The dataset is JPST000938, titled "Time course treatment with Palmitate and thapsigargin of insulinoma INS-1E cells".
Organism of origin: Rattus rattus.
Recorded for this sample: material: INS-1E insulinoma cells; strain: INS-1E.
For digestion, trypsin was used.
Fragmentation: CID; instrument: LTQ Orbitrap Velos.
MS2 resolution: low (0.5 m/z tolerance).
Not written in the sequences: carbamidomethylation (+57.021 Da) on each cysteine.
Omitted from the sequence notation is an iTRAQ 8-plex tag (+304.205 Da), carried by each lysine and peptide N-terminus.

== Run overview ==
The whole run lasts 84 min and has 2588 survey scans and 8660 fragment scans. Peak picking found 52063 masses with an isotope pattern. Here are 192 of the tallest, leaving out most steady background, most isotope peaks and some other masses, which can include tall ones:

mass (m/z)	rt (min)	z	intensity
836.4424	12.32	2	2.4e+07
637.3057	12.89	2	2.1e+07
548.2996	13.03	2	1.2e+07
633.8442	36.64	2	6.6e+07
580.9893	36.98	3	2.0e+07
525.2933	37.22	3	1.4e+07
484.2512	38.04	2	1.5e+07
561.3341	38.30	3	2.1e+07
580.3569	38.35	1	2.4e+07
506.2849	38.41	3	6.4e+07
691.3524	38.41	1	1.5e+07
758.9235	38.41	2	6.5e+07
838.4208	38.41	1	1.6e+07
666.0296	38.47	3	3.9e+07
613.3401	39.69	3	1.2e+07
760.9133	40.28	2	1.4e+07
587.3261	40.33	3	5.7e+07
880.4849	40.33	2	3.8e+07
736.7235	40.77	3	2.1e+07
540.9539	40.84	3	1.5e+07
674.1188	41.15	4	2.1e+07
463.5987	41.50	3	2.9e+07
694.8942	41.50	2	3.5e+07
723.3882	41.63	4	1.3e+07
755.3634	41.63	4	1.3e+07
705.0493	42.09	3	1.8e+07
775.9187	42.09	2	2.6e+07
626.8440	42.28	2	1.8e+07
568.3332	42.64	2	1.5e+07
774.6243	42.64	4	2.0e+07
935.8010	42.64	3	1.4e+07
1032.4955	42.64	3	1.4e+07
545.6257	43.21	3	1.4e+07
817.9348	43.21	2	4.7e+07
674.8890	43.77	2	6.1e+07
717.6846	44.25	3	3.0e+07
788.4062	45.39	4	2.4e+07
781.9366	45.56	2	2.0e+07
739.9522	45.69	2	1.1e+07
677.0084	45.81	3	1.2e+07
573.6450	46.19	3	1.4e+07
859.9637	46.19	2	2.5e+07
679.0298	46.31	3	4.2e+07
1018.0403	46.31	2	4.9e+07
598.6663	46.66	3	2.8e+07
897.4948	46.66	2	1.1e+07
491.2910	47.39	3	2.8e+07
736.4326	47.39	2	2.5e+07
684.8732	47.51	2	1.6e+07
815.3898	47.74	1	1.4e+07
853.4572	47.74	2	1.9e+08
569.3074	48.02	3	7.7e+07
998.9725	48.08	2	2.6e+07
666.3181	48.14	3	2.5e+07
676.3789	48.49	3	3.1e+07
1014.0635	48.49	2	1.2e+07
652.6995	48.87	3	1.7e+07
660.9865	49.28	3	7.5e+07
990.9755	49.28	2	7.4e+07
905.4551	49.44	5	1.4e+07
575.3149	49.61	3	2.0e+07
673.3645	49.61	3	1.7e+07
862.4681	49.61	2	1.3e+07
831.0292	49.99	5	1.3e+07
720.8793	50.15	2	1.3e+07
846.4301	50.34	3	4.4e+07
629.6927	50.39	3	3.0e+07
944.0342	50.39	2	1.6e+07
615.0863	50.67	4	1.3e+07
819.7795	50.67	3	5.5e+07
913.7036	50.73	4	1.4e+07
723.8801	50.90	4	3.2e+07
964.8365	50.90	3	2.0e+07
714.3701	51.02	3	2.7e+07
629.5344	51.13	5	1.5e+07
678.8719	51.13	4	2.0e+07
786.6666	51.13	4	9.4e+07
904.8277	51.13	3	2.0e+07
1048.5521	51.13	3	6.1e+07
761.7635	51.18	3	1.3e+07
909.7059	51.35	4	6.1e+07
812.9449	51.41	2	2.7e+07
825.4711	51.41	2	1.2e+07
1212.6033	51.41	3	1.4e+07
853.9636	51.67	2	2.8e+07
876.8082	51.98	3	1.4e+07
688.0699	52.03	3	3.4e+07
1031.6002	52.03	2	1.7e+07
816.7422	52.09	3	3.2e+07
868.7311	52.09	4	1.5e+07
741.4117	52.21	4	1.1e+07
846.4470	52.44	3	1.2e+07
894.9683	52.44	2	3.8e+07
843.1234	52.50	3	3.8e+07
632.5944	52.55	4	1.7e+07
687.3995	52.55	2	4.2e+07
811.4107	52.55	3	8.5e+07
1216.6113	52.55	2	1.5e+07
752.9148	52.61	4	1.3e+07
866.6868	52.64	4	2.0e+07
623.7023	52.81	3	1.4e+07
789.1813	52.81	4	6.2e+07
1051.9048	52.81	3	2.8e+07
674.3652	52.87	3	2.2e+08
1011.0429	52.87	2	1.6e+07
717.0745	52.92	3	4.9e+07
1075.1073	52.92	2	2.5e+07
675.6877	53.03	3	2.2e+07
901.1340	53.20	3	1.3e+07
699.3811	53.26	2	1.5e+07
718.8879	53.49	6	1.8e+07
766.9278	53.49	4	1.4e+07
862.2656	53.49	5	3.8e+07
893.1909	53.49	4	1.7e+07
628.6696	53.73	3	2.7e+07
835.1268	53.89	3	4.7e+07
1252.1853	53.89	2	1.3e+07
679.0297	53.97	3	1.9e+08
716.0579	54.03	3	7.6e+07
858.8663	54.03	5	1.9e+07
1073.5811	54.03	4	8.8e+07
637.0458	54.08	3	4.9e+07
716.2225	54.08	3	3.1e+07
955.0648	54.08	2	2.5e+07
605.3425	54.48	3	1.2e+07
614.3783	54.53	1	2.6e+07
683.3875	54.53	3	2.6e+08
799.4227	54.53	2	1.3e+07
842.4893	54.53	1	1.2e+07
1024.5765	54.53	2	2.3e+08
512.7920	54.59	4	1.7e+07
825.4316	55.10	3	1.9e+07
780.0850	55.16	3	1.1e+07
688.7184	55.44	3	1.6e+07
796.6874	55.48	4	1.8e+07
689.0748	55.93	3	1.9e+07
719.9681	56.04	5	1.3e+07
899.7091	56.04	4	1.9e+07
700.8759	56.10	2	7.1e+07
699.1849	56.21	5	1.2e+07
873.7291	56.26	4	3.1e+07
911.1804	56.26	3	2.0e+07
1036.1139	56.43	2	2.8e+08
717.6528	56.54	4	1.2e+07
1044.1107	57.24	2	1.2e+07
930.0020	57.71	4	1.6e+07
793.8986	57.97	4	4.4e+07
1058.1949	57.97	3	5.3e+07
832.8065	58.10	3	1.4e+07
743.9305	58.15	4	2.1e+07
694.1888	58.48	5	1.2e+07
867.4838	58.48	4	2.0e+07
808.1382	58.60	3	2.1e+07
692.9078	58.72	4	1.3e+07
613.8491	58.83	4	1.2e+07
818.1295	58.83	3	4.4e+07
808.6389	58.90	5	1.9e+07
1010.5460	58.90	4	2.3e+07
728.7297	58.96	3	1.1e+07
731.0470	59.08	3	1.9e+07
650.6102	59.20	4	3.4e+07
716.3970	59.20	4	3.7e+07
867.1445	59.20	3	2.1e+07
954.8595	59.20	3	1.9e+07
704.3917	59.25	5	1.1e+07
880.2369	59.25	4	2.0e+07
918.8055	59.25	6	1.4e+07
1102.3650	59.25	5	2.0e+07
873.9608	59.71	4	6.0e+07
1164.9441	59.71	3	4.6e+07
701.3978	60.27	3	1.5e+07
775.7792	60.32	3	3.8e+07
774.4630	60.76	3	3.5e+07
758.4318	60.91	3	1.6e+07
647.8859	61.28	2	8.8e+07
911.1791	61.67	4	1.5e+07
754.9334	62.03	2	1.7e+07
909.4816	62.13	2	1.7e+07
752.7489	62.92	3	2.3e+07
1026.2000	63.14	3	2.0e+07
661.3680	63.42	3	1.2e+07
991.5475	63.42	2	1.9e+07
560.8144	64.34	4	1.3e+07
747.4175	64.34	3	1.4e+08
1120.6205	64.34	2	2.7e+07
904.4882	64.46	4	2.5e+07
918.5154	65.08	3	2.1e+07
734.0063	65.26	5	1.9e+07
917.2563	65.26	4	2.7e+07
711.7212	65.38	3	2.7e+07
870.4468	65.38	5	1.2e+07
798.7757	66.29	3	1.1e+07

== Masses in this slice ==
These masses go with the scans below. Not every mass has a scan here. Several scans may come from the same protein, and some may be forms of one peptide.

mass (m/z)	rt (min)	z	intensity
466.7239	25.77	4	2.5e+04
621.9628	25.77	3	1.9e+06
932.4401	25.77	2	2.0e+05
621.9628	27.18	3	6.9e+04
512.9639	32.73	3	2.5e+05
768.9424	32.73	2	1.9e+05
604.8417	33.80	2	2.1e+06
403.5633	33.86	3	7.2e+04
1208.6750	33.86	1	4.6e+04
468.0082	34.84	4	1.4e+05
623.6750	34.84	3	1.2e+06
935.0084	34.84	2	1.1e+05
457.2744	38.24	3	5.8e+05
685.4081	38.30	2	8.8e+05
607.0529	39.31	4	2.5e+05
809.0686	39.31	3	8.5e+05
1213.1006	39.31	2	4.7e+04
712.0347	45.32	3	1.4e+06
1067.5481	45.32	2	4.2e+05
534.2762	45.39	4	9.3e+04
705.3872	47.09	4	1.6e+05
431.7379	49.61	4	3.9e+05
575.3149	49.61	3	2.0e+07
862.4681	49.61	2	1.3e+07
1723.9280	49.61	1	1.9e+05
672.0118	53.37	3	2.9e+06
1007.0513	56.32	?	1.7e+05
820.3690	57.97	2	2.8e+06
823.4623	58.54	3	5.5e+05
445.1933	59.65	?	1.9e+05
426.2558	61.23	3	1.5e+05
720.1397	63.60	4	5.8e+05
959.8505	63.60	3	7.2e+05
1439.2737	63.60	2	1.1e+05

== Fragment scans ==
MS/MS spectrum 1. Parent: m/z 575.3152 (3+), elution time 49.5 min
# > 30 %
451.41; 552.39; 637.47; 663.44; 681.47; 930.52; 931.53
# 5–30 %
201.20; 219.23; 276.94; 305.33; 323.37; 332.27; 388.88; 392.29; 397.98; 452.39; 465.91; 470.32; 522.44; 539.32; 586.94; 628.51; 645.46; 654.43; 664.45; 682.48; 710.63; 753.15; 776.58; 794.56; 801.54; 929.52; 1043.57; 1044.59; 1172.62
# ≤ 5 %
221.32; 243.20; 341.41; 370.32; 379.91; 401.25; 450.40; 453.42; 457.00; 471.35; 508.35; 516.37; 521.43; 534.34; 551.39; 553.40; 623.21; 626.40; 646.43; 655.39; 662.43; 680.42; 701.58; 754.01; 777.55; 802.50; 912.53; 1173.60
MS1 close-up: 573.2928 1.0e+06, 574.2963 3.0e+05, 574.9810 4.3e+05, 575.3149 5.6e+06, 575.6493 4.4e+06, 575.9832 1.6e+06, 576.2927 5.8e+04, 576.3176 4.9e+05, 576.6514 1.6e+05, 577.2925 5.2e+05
Proposed peptide: SFDFEIETK
Certainty: 0.99
Ions assigned: 276.94 is y2^2, 341.41 is y3^2, 388.88 is y4-H2O^2, 392.29 is b1, 397.98 is y4^2, 401.25 is b4^2, 451.41 is y1, 452.39 is y1 iso1, 465.91 is b5^2, 521.43 is b2-H2O, 522.44 is b6^2, 534.34 is y2-H2O, 539.32 is b2, 552.39 is y2, 553.40 is y2 iso1, 586.94 is b7^2, 626.40 is a3, 637.47 is b8^2, 654.43 is b3, 655.39 is b3 iso1, 663.44 is y3-H2O, 681.47 is y3, 682.48 is y3 iso1, 776.58 is y4-H2O, 794.56 is y4, 801.54 is b4, 802.50 is b4 iso1, 912.53 is b5-H2O, 930.52 is b5, 931.53 is b5 iso1, 1043.57 is b6, 1044.59 is b6 iso1, 1172.62 is b7, 1173.60 is b7 iso1

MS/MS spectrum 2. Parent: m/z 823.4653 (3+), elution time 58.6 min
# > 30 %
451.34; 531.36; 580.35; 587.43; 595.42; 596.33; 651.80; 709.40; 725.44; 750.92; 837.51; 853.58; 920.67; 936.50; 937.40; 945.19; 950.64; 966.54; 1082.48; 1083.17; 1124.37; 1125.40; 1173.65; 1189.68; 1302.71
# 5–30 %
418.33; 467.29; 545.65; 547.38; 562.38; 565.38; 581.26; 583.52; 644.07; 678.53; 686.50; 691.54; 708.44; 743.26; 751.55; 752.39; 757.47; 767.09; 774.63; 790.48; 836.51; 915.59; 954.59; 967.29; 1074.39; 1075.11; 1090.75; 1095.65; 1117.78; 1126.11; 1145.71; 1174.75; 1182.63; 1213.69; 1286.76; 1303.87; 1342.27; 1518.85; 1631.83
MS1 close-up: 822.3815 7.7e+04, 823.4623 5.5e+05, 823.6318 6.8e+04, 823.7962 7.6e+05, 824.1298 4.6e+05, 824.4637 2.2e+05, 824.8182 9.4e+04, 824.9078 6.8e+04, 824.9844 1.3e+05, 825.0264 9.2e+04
Proposed peptide: LLPEYP(+15.99)GVLSEIQEEK
Certainty: 0.70
Ions assigned: 418.33 is b1, 451.34 is y1, 531.36 is b2, 562.38 is y2-H2O, 580.35 is y2, 581.26 is y2 iso1, 595.42 is b8^2, 651.80 is b9^2, 686.50 is b10-H2O^2, 709.40 is y3, 750.92 is b11-H2O^2, 757.47 is b4, 837.51 is y4, 920.67 is b5 or y13^2, 945.19 is b14^2, 950.64 is y5, 1090.75 is b7, 1189.68 is b8, 1302.71 is b9, 1303.87 is b9 iso1, 1518.85 is b11, 1631.83 is b12

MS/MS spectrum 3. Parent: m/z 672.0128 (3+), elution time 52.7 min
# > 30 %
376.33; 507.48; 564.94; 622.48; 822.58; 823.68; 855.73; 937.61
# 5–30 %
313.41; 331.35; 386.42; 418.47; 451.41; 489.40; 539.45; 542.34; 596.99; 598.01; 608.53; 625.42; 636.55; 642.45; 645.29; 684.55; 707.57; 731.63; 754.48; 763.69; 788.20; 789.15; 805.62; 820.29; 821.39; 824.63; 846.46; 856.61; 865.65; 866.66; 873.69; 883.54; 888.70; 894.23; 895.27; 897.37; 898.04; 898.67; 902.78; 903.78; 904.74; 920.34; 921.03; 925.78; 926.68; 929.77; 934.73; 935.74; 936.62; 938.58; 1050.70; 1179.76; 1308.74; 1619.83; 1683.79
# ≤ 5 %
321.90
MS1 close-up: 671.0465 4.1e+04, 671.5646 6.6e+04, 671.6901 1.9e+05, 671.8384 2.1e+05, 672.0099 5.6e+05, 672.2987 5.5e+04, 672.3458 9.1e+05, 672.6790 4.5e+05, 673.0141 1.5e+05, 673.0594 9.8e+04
Proposed peptide: ALFADDIEEM(+15.99)VERR
Certainty: 0.99
Ions assigned: 331.35 is y2, 376.33 is b1, 418.47 is y6^2, 489.40 is b2, 539.45 is y8^2, 542.34 is y4-NH3, 596.99 is y9^2, 608.53 is a3, 636.55 is b3, 707.57 is b4, 754.48 is y12-H2O^2, 763.69 is y12^2, 820.29 is y13^2, 822.58 is b5, 920.34 is b13^2, 937.61 is b6, 938.58 is b6 iso1, 1050.70 is b7, 1179.76 is b8, 1308.74 is b9, 1683.79 is b12

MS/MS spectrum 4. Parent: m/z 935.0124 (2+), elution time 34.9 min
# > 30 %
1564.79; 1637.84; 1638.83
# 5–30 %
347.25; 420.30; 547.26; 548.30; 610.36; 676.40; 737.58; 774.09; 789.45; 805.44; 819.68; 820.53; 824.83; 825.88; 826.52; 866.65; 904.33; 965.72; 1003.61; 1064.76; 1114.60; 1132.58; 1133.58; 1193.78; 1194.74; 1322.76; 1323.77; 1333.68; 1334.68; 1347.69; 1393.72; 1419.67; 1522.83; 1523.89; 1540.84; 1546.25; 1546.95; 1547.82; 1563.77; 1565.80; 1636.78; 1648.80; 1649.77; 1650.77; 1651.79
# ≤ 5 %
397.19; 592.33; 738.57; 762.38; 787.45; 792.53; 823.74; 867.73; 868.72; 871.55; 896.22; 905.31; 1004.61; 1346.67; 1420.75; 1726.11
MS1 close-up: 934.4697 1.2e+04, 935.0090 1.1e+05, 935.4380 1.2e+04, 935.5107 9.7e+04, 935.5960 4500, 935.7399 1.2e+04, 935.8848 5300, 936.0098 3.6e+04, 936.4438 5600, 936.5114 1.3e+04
Proposed peptide: KEVVEEAEN(+0.98)GR
Certainty: 0.98
Ions assigned: 347.25 is y3, 547.26 is y5, 548.30 is y5 iso1, 676.40 is y6, 737.58 is b1, 738.57 is b1 iso1, 787.45 is y7-H2O, 805.44 is y7, 866.65 is b2, 867.73 is b2 iso1, 904.33 is y8, 905.31 is y8 iso1, 965.72 is b3, 1003.61 is y9, 1004.61 is y9 iso1, 1064.76 is b4, 1114.60 is y10-H2O, 1132.58 is y10, 1133.58 is y10 iso1, 1193.78 is b5, 1194.74 is b5 iso1, 1322.76 is b6, 1323.77 is b6 iso1, 1522.83 is b8, 1523.89 is b8 iso1, 1637.84 is b9, 1638.83 is b9 iso1

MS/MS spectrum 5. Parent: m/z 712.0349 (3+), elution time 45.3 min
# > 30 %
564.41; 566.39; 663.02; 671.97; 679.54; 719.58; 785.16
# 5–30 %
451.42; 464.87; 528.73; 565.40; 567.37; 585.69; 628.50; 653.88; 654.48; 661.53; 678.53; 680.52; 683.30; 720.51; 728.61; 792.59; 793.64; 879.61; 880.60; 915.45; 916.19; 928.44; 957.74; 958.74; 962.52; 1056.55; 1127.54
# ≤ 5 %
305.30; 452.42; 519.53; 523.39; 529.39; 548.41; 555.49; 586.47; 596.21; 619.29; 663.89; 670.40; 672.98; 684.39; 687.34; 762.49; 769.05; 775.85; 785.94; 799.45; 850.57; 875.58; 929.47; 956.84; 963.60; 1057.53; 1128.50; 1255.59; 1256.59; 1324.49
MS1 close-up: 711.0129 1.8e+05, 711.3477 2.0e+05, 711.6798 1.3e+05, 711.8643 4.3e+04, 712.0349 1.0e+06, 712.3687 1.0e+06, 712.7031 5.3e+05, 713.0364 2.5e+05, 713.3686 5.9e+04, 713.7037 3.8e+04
Proposed peptide: W(+31.99)M(+15.99)EEQAQSLIDK
Certainty: 0.90
Ions assigned: 451.42 is y1, 452.42 is y1 iso1, 523.39 is b1, 528.73 is b5^2, 548.41 is y2-H2O, 564.41 is b6^2, 566.39 is y2, 567.37 is y2 iso1, 619.29 is b7-H2O^2, 628.50 is b7^2, 661.53 is y3-H2O, 663.02 is b8-H2O^2, 670.40 is b2, 671.97 is b8^2, 679.54 is y3, 680.52 is y3 iso1, 719.58 is b9-H2O^2, 728.61 is b9^2, 785.16 is b10^2, 792.59 is y4, 793.64 is y4 iso1, 799.45 is b3, 879.61 is y5, 880.60 is y5 iso1, 928.44 is b4, 929.47 is b4 iso1, 1056.55 is b5, 1057.53 is b5 iso1, 1127.54 is b6, 1128.50 is b6 iso1, 1255.59 is b7, 1256.59 is b7 iso1

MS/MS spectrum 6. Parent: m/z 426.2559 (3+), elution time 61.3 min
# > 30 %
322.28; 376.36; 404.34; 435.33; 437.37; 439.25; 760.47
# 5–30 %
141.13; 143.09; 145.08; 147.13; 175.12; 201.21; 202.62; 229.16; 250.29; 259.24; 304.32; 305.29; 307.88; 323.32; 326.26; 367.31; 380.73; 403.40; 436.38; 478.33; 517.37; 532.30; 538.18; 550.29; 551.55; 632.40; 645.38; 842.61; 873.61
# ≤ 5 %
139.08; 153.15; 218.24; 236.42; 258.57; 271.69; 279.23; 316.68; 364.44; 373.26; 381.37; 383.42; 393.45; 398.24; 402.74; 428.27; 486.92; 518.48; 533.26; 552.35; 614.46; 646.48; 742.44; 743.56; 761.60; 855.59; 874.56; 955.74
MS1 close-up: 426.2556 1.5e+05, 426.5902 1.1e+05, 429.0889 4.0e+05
Proposed peptide: not identified

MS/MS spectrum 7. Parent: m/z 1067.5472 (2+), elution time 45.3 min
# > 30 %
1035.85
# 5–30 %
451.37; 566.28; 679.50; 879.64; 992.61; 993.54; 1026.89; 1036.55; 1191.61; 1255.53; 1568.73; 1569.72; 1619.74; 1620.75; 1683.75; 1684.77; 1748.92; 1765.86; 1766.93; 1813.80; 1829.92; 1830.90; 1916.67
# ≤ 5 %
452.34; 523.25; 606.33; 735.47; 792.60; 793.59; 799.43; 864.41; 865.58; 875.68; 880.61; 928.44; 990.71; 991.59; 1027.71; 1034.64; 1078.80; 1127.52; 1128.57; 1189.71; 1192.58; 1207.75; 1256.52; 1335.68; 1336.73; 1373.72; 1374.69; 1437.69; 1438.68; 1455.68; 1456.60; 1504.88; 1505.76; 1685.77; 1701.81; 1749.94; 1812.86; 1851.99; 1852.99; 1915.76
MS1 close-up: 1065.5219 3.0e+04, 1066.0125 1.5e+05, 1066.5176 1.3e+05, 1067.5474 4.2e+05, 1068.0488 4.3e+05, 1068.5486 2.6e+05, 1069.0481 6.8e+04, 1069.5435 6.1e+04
The same neutral mass as scan 5, in a different charge state and at about the same time. Recurring here: that scan's b4, b6, b7, y1, y2, y3, y4 and y5.
Proposed peptide: W(+31.99)M(+15.99)EEQAQSLIDK
Certainty: 0.90
Ions assigned: 451.37 is y1, 452.34 is y1 iso1, 523.25 is b1, 566.28 is y2, 679.50 is y3, 792.60 is y4, 793.59 is y4 iso1, 799.43 is b3, 879.64 is y5, 880.61 is y5 iso1, 928.44 is b4, 1127.52 is b6, 1128.57 is b6 iso1, 1189.71 is y8-NH3, 1255.53 is b7, 1256.52 is b7 iso1, 1335.68 is y9, 1336.73 is y9 iso1, 1437.69 is b9-H2O, 1438.68 is b9-NH3, 1455.68 is b9, 1456.60 is b9 iso1, 1568.73 is b10, 1569.72 is b10 iso1, 1683.75 is b11, 1684.77 is b11 iso1

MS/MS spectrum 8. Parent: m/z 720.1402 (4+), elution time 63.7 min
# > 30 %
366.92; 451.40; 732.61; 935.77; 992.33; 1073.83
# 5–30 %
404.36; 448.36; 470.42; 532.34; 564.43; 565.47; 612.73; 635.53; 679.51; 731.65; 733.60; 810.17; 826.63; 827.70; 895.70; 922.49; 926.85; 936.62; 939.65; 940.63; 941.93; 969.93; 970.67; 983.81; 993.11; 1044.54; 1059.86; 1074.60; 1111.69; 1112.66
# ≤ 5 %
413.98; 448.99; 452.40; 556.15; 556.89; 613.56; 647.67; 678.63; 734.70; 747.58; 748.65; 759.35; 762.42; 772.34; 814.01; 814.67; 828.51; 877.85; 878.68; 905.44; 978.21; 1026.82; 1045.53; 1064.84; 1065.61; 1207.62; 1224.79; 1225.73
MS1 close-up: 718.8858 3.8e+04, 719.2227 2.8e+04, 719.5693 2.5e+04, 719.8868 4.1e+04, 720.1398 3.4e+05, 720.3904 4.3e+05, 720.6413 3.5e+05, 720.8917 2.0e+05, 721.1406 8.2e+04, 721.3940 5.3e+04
Proposed peptide: VQFFIGDLCNQQDLYPALK
Certainty: 0.99
Ions assigned: 366.92 is y4^2, 404.36 is b1, 448.36 is y5^2, 451.40 is y1, 452.40 is y1 iso1, 532.34 is b2, 564.43 is y2, 565.47 is y2 iso1, 635.53 is y3, 679.51 is b3, 732.61 is y4, 733.60 is y4 iso1, 747.58 is y10^2, 814.01 is b11^2, 826.63 is b4, 827.70 is y11^2, 895.70 is y5, 935.77 is b13^2, 939.65 is b5, 940.63 is b5 iso1, 969.93 is y14^2, 992.33 is b14^2, 1026.82 is y15^2, 1073.83 is b15^2, 1111.69 is b7, 1112.66 is b7 iso1, 1224.79 is b8, 1225.73 is b8 iso1

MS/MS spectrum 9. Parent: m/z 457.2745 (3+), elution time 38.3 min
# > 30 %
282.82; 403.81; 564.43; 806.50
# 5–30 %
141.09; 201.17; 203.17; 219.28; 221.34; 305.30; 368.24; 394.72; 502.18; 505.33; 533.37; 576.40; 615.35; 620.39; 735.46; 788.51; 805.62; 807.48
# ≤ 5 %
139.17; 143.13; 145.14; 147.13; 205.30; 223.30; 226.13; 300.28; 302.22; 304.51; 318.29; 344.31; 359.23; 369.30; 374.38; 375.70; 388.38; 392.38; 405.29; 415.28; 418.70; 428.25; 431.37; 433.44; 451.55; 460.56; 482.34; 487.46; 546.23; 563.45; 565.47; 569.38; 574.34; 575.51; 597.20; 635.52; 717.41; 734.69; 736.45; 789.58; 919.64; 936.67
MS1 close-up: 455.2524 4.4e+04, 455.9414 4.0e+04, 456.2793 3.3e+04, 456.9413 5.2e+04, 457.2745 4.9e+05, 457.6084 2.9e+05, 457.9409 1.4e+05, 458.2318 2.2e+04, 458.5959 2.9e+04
Proposed peptide: SLDDALK
Certainty: 0.99
Ions assigned: 282.82 is y2^2, 318.29 is y3^2, 359.23 is b4-H2O^2, 368.24 is b4^2, 375.70 is y4^2, 392.38 is b1, 403.81 is b5^2, 505.33 is b2, 564.43 is y2, 565.47 is y2 iso1, 620.39 is b3, 635.52 is y3, 717.41 is b4-H2O, 735.46 is b4, 736.45 is b4 iso1, 806.50 is b5, 807.48 is b5 iso1, 919.64 is b6

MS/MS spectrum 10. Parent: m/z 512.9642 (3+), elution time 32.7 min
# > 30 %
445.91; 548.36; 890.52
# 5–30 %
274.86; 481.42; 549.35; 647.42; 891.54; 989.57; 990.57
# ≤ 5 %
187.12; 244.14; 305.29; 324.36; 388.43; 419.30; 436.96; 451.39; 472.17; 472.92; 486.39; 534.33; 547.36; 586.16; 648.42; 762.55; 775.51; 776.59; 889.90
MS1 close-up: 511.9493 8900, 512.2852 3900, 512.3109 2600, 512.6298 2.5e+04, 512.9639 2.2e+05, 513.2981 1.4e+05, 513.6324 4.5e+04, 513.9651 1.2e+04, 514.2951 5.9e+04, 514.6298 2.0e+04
Proposed peptide: NDLQDVPK
Certainty: 0.99
Ions assigned: 274.86 is y2^2, 388.43 is b4^2, 419.30 is b1, 445.91 is b5^2 or y5^2, 451.39 is y1, 534.33 is b2, 548.36 is y2, 549.35 is y2 iso1, 762.55 is y4, 775.51 is b4, 776.59 is b4 iso1, 890.52 is b5 or y5, 989.57 is b6, 990.57 is b6 iso1

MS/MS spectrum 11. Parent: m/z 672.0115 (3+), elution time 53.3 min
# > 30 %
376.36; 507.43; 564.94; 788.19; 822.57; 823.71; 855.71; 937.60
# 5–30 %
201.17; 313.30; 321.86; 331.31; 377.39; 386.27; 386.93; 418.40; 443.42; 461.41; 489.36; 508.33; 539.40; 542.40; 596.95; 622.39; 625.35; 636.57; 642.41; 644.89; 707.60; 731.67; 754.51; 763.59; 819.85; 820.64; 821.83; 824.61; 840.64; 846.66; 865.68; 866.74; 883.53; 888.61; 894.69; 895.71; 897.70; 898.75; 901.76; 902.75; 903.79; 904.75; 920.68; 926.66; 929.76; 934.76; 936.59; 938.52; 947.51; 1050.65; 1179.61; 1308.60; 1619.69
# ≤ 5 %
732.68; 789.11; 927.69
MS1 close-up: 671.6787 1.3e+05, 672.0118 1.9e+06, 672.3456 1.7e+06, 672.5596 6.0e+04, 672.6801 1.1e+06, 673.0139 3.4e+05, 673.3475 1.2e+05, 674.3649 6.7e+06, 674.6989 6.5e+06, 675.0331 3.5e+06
The same precursor as scan 3. Shared peaks include that scan's b9, b13^2, y2, y6^2, y8^2, y9^2, y12^2 and y13^2.
Proposed peptide: ALFADDIEEM(+15.99)VERR
Certainty: 0.99
Ions assigned: 313.30 is y2-H2O, 331.31 is y2, 376.36 is b1, 377.39 is b1 iso1, 418.40 is y6^2, 443.42 is y3-NH3, 461.41 is a2, 489.36 is b2, 539.40 is y8^2, 542.40 is y4-NH3, 596.95 is y9^2, 636.57 is b3, 707.60 is b4, 754.51 is y12-H2O^2, 763.59 is y12^2, 819.85 is y13^2, 822.57 is b5, 920.68 is b13^2, 937.60 is b6, 938.52 is b6 iso1, 947.51 is y7-NH3, 1050.65 is b7, 1179.61 is b8, 1308.60 is b9

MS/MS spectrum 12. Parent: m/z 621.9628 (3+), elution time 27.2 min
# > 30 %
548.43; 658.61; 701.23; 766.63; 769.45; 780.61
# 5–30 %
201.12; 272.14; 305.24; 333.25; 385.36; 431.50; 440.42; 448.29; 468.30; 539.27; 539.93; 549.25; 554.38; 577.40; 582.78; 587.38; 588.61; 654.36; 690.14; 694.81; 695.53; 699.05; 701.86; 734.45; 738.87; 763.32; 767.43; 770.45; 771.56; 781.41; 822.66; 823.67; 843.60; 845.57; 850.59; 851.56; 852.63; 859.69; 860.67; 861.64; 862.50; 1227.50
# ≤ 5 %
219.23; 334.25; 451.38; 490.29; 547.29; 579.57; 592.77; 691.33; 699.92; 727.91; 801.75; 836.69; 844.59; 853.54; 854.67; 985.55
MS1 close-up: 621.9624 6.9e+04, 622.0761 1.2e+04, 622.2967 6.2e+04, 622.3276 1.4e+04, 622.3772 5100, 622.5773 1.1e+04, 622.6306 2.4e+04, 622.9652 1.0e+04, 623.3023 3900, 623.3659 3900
Proposed peptide: YGEDSEQFRDASR
Certainty: 0.99
Ions assigned: 333.25 is y3, 385.36 is b4^2, 431.50 is y7-H2O^2, 440.42 is y7^2 or a1, 448.29 is y4, 468.30 is b1, 548.43 is y9^2, 587.38 is y5-NH3, 654.36 is b3, 699.05 is y12^2, 734.45 is y6-NH3, 766.63 is b10^2, 769.45 is b4, 770.45 is b4 iso1, 845.57 is b12^2, 862.50 is y7-NH3, 985.55 is b6

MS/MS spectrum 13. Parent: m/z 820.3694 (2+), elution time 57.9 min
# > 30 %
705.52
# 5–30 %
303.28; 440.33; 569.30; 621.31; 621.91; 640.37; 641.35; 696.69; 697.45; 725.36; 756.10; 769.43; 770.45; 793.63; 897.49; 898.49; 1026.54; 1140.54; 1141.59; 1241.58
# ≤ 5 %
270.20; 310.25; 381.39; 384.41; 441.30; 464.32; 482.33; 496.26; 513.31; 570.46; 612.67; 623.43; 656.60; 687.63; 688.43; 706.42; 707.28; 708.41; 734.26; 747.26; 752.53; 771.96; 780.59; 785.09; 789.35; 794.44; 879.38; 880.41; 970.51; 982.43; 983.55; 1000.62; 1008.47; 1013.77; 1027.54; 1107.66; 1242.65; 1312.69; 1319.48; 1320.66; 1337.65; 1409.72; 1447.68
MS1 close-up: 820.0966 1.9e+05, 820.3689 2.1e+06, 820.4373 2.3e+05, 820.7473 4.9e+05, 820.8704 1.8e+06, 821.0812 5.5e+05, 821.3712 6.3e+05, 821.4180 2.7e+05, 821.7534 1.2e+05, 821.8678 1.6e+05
Proposed peptide: no peptide assigned

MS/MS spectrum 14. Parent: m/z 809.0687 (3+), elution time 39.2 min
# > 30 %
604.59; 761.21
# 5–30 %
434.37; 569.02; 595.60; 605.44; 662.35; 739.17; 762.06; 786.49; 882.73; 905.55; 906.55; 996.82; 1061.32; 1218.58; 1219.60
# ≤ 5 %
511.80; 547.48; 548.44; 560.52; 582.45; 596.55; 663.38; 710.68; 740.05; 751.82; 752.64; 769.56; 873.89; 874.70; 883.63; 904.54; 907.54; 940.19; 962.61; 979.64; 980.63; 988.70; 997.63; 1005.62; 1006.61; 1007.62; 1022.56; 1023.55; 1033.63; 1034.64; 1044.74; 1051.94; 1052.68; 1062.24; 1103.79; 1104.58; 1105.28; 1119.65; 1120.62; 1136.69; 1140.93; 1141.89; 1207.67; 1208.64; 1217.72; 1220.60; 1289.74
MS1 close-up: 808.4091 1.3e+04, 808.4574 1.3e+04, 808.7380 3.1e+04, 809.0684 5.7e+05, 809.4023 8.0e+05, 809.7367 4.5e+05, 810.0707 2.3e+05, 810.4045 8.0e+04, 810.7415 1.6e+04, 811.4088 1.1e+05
Proposed peptide: ELDQDTPDAPPRPTSYYR
Certainty: 0.99
Ions assigned: 434.37 is b1, 547.48 is b2, 548.44 is b2 iso1, 569.02 is y9^2, 604.59 is y10^2, 710.68 is y12^2, 761.21 is y13^2, 786.49 is y6, 882.73 is y15^2, 905.55 is b5, 906.55 is b5 iso1, 940.19 is y16^2, 996.82 is y17^2, 1006.61 is b6, 1007.62 is b6 iso1, 1022.56 is y8-NH3, 1023.55 is y8-NH3 iso1, 1103.79 is b7, 1119.65 is y9-NH3, 1120.62 is y9-NH3 iso1, 1136.69 is y9, 1207.67 is y10, 1208.64 is y10 iso1, 1218.58 is b8, 1219.60 is b8 iso1, 1289.74 is b9

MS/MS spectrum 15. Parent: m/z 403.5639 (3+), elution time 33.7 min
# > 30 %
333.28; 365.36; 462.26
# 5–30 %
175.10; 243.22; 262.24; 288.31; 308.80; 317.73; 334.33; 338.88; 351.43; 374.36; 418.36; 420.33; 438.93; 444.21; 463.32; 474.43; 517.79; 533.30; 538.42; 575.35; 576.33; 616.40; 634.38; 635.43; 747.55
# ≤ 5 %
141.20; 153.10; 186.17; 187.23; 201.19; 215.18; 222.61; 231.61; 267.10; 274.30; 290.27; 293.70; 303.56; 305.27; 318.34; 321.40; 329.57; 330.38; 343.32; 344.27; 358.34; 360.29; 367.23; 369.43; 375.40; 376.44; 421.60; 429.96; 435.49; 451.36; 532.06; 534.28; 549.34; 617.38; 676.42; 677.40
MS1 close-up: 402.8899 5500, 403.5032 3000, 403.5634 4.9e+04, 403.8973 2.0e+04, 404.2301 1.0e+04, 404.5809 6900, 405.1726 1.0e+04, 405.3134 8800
Proposed peptide: DITLEASR
Certainty: 0.99
Ions assigned: 175.10 is y1, 262.24 is y2, 288.31 is y5^2, 317.73 is b3^2, 333.28 is y3, 338.88 is y6^2, 365.36 is b4-H2O^2, 374.36 is b4^2, 420.33 is b1, 438.93 is b5^2, 462.26 is y4, 463.32 is y4 iso1, 474.43 is b6^2, 533.30 is b2, 534.28 is b2 iso1, 575.35 is y5, 576.33 is y5 iso1, 616.40 is b3-H2O, 617.38 is b3-H2O iso1, 634.38 is b3, 635.43 is b3 iso1, 676.42 is y6, 677.40 is y6 iso1, 747.55 is b4

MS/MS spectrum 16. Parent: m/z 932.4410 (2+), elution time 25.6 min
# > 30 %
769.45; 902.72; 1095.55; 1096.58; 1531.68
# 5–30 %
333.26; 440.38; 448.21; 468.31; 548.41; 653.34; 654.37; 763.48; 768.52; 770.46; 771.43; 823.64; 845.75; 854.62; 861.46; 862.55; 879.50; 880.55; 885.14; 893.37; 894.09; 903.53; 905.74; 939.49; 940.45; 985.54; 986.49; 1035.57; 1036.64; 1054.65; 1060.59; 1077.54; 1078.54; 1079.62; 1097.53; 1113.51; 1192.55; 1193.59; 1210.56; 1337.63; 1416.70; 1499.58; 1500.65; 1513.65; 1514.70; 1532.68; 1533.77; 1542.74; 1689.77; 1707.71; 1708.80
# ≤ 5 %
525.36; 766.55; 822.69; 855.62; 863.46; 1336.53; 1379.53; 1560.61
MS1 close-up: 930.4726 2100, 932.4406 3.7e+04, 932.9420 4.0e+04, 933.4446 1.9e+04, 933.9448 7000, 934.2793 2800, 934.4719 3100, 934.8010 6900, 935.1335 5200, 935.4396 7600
Same neutral mass as scan 12, in a different charge state, but 2 min earlier. The peaks in common include scan 12's b1, b3, b4, b6, y3, y4 and y9^2.
Proposed peptide: YGEDSEQFRDASR
Certainty: 0.99
Ions assigned: 333.26 is y3, 440.38 is a1 or y7^2, 448.21 is y4, 468.31 is b1, 525.36 is b2, 548.41 is y9^2, 654.37 is b3, 769.45 is b4, 770.46 is b4 iso1, 861.46 is y7-H2O, 879.50 is y7, 880.55 is y7 iso1, 985.54 is b6, 986.49 is b6 iso1, 1077.54 is y9-H2O, 1095.55 is y9, 1096.58 is y9 iso1, 1113.51 is b7, 1192.55 is y10-H2O, 1193.59 is y10-NH3, 1210.56 is y10, 1379.53 is y12-NH3, 1416.70 is b9, 1513.65 is b10-H2O, 1531.68 is b10, 1532.68 is b10 iso1, 1689.77 is b12

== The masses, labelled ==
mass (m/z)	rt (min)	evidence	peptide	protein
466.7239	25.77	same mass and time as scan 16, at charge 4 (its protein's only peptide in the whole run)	YGEDSEQFRDASR	Atp6ap2 (rests on one peptide)
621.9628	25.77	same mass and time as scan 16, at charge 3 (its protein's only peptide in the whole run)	YGEDSEQFRDASR	Atp6ap2 (rests on one peptide)
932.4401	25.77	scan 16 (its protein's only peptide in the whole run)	YGEDSEQFRDASR	Atp6ap2 (rests on one peptide)
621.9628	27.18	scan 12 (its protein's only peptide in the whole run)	YGEDSEQFRDASR	Atp6ap2 (rests on one peptide)
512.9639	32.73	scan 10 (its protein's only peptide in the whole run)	NDLQDVPK	Spart (rests on one peptide)
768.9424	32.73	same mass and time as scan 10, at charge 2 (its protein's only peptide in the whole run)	NDLQDVPK	Spart (rests on one peptide)
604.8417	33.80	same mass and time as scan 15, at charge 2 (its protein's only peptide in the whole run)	DITLEASR	Ppp2r2a (rests on one peptide)
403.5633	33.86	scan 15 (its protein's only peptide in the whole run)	DITLEASR	Ppp2r2a (rests on one peptide)
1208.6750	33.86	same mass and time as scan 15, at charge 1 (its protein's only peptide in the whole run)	DITLEASR	Ppp2r2a (rests on one peptide)
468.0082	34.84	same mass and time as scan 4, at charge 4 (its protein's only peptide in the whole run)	KEVVEEAEN(+0.98)GR	Ptma (rests on one peptide)
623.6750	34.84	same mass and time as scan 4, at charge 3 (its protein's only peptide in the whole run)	KEVVEEAEN(+0.98)GR	Ptma (rests on one peptide)
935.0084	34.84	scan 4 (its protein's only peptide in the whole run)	KEVVEEAEN(+0.98)GR	Ptma (rests on one peptide)
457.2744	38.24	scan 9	SLDDALK	Dhfr
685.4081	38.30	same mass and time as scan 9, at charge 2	SLDDALK	Dhfr
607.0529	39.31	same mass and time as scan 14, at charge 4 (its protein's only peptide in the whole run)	ELDQDTPDAPPRPTSYYR	Brpf1 (rests on one peptide)
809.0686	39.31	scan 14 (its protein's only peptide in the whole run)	ELDQDTPDAPPRPTSYYR	Brpf1 (rests on one peptide)
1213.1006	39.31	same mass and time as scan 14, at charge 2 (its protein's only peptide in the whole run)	ELDQDTPDAPPRPTSYYR	Brpf1 (rests on one peptide)
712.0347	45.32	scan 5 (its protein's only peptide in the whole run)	W(+31.99)M(+15.99)EEQAQSLIDK	Snrpc (rests on one peptide)
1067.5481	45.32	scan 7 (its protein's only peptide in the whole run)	W(+31.99)M(+15.99)EEQAQSLIDK	Snrpc (rests on one peptide)
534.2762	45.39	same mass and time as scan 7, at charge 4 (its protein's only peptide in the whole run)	W(+31.99)M(+15.99)EEQAQSLIDK	Snrpc (rests on one peptide)
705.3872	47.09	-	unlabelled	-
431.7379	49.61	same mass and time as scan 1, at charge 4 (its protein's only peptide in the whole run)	SFDFEIETK	Ssrp1 (rests on one peptide)
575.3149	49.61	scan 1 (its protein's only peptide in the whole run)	SFDFEIETK	Ssrp1 (rests on one peptide)
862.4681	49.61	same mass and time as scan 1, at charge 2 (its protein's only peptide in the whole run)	SFDFEIETK	Ssrp1 (rests on one peptide)
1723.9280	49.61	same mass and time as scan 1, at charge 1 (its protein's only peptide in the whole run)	SFDFEIETK	Ssrp1 (rests on one peptide)
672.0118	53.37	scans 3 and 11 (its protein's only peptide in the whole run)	ALFADDIEEM(+15.99)VERR	Elac2 (rests on one peptide)
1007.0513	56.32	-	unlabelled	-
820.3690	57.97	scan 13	unlabelled	-
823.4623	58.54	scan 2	LLPEYP(+15.99)GVLSEIQEEK (uncertain)	Dhfr, if the peptide is right
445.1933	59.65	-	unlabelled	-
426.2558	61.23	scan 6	unlabelled	-
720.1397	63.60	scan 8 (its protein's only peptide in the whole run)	VQFFIGDLCNQQDLYPALK	Nsdhl (rests on one peptide)
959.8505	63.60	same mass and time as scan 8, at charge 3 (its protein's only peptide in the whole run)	VQFFIGDLCNQQDLYPALK	Nsdhl (rests on one peptide)
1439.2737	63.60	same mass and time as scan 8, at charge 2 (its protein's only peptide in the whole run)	VQFFIGDLCNQQDLYPALK	Nsdhl (rests on one peptide)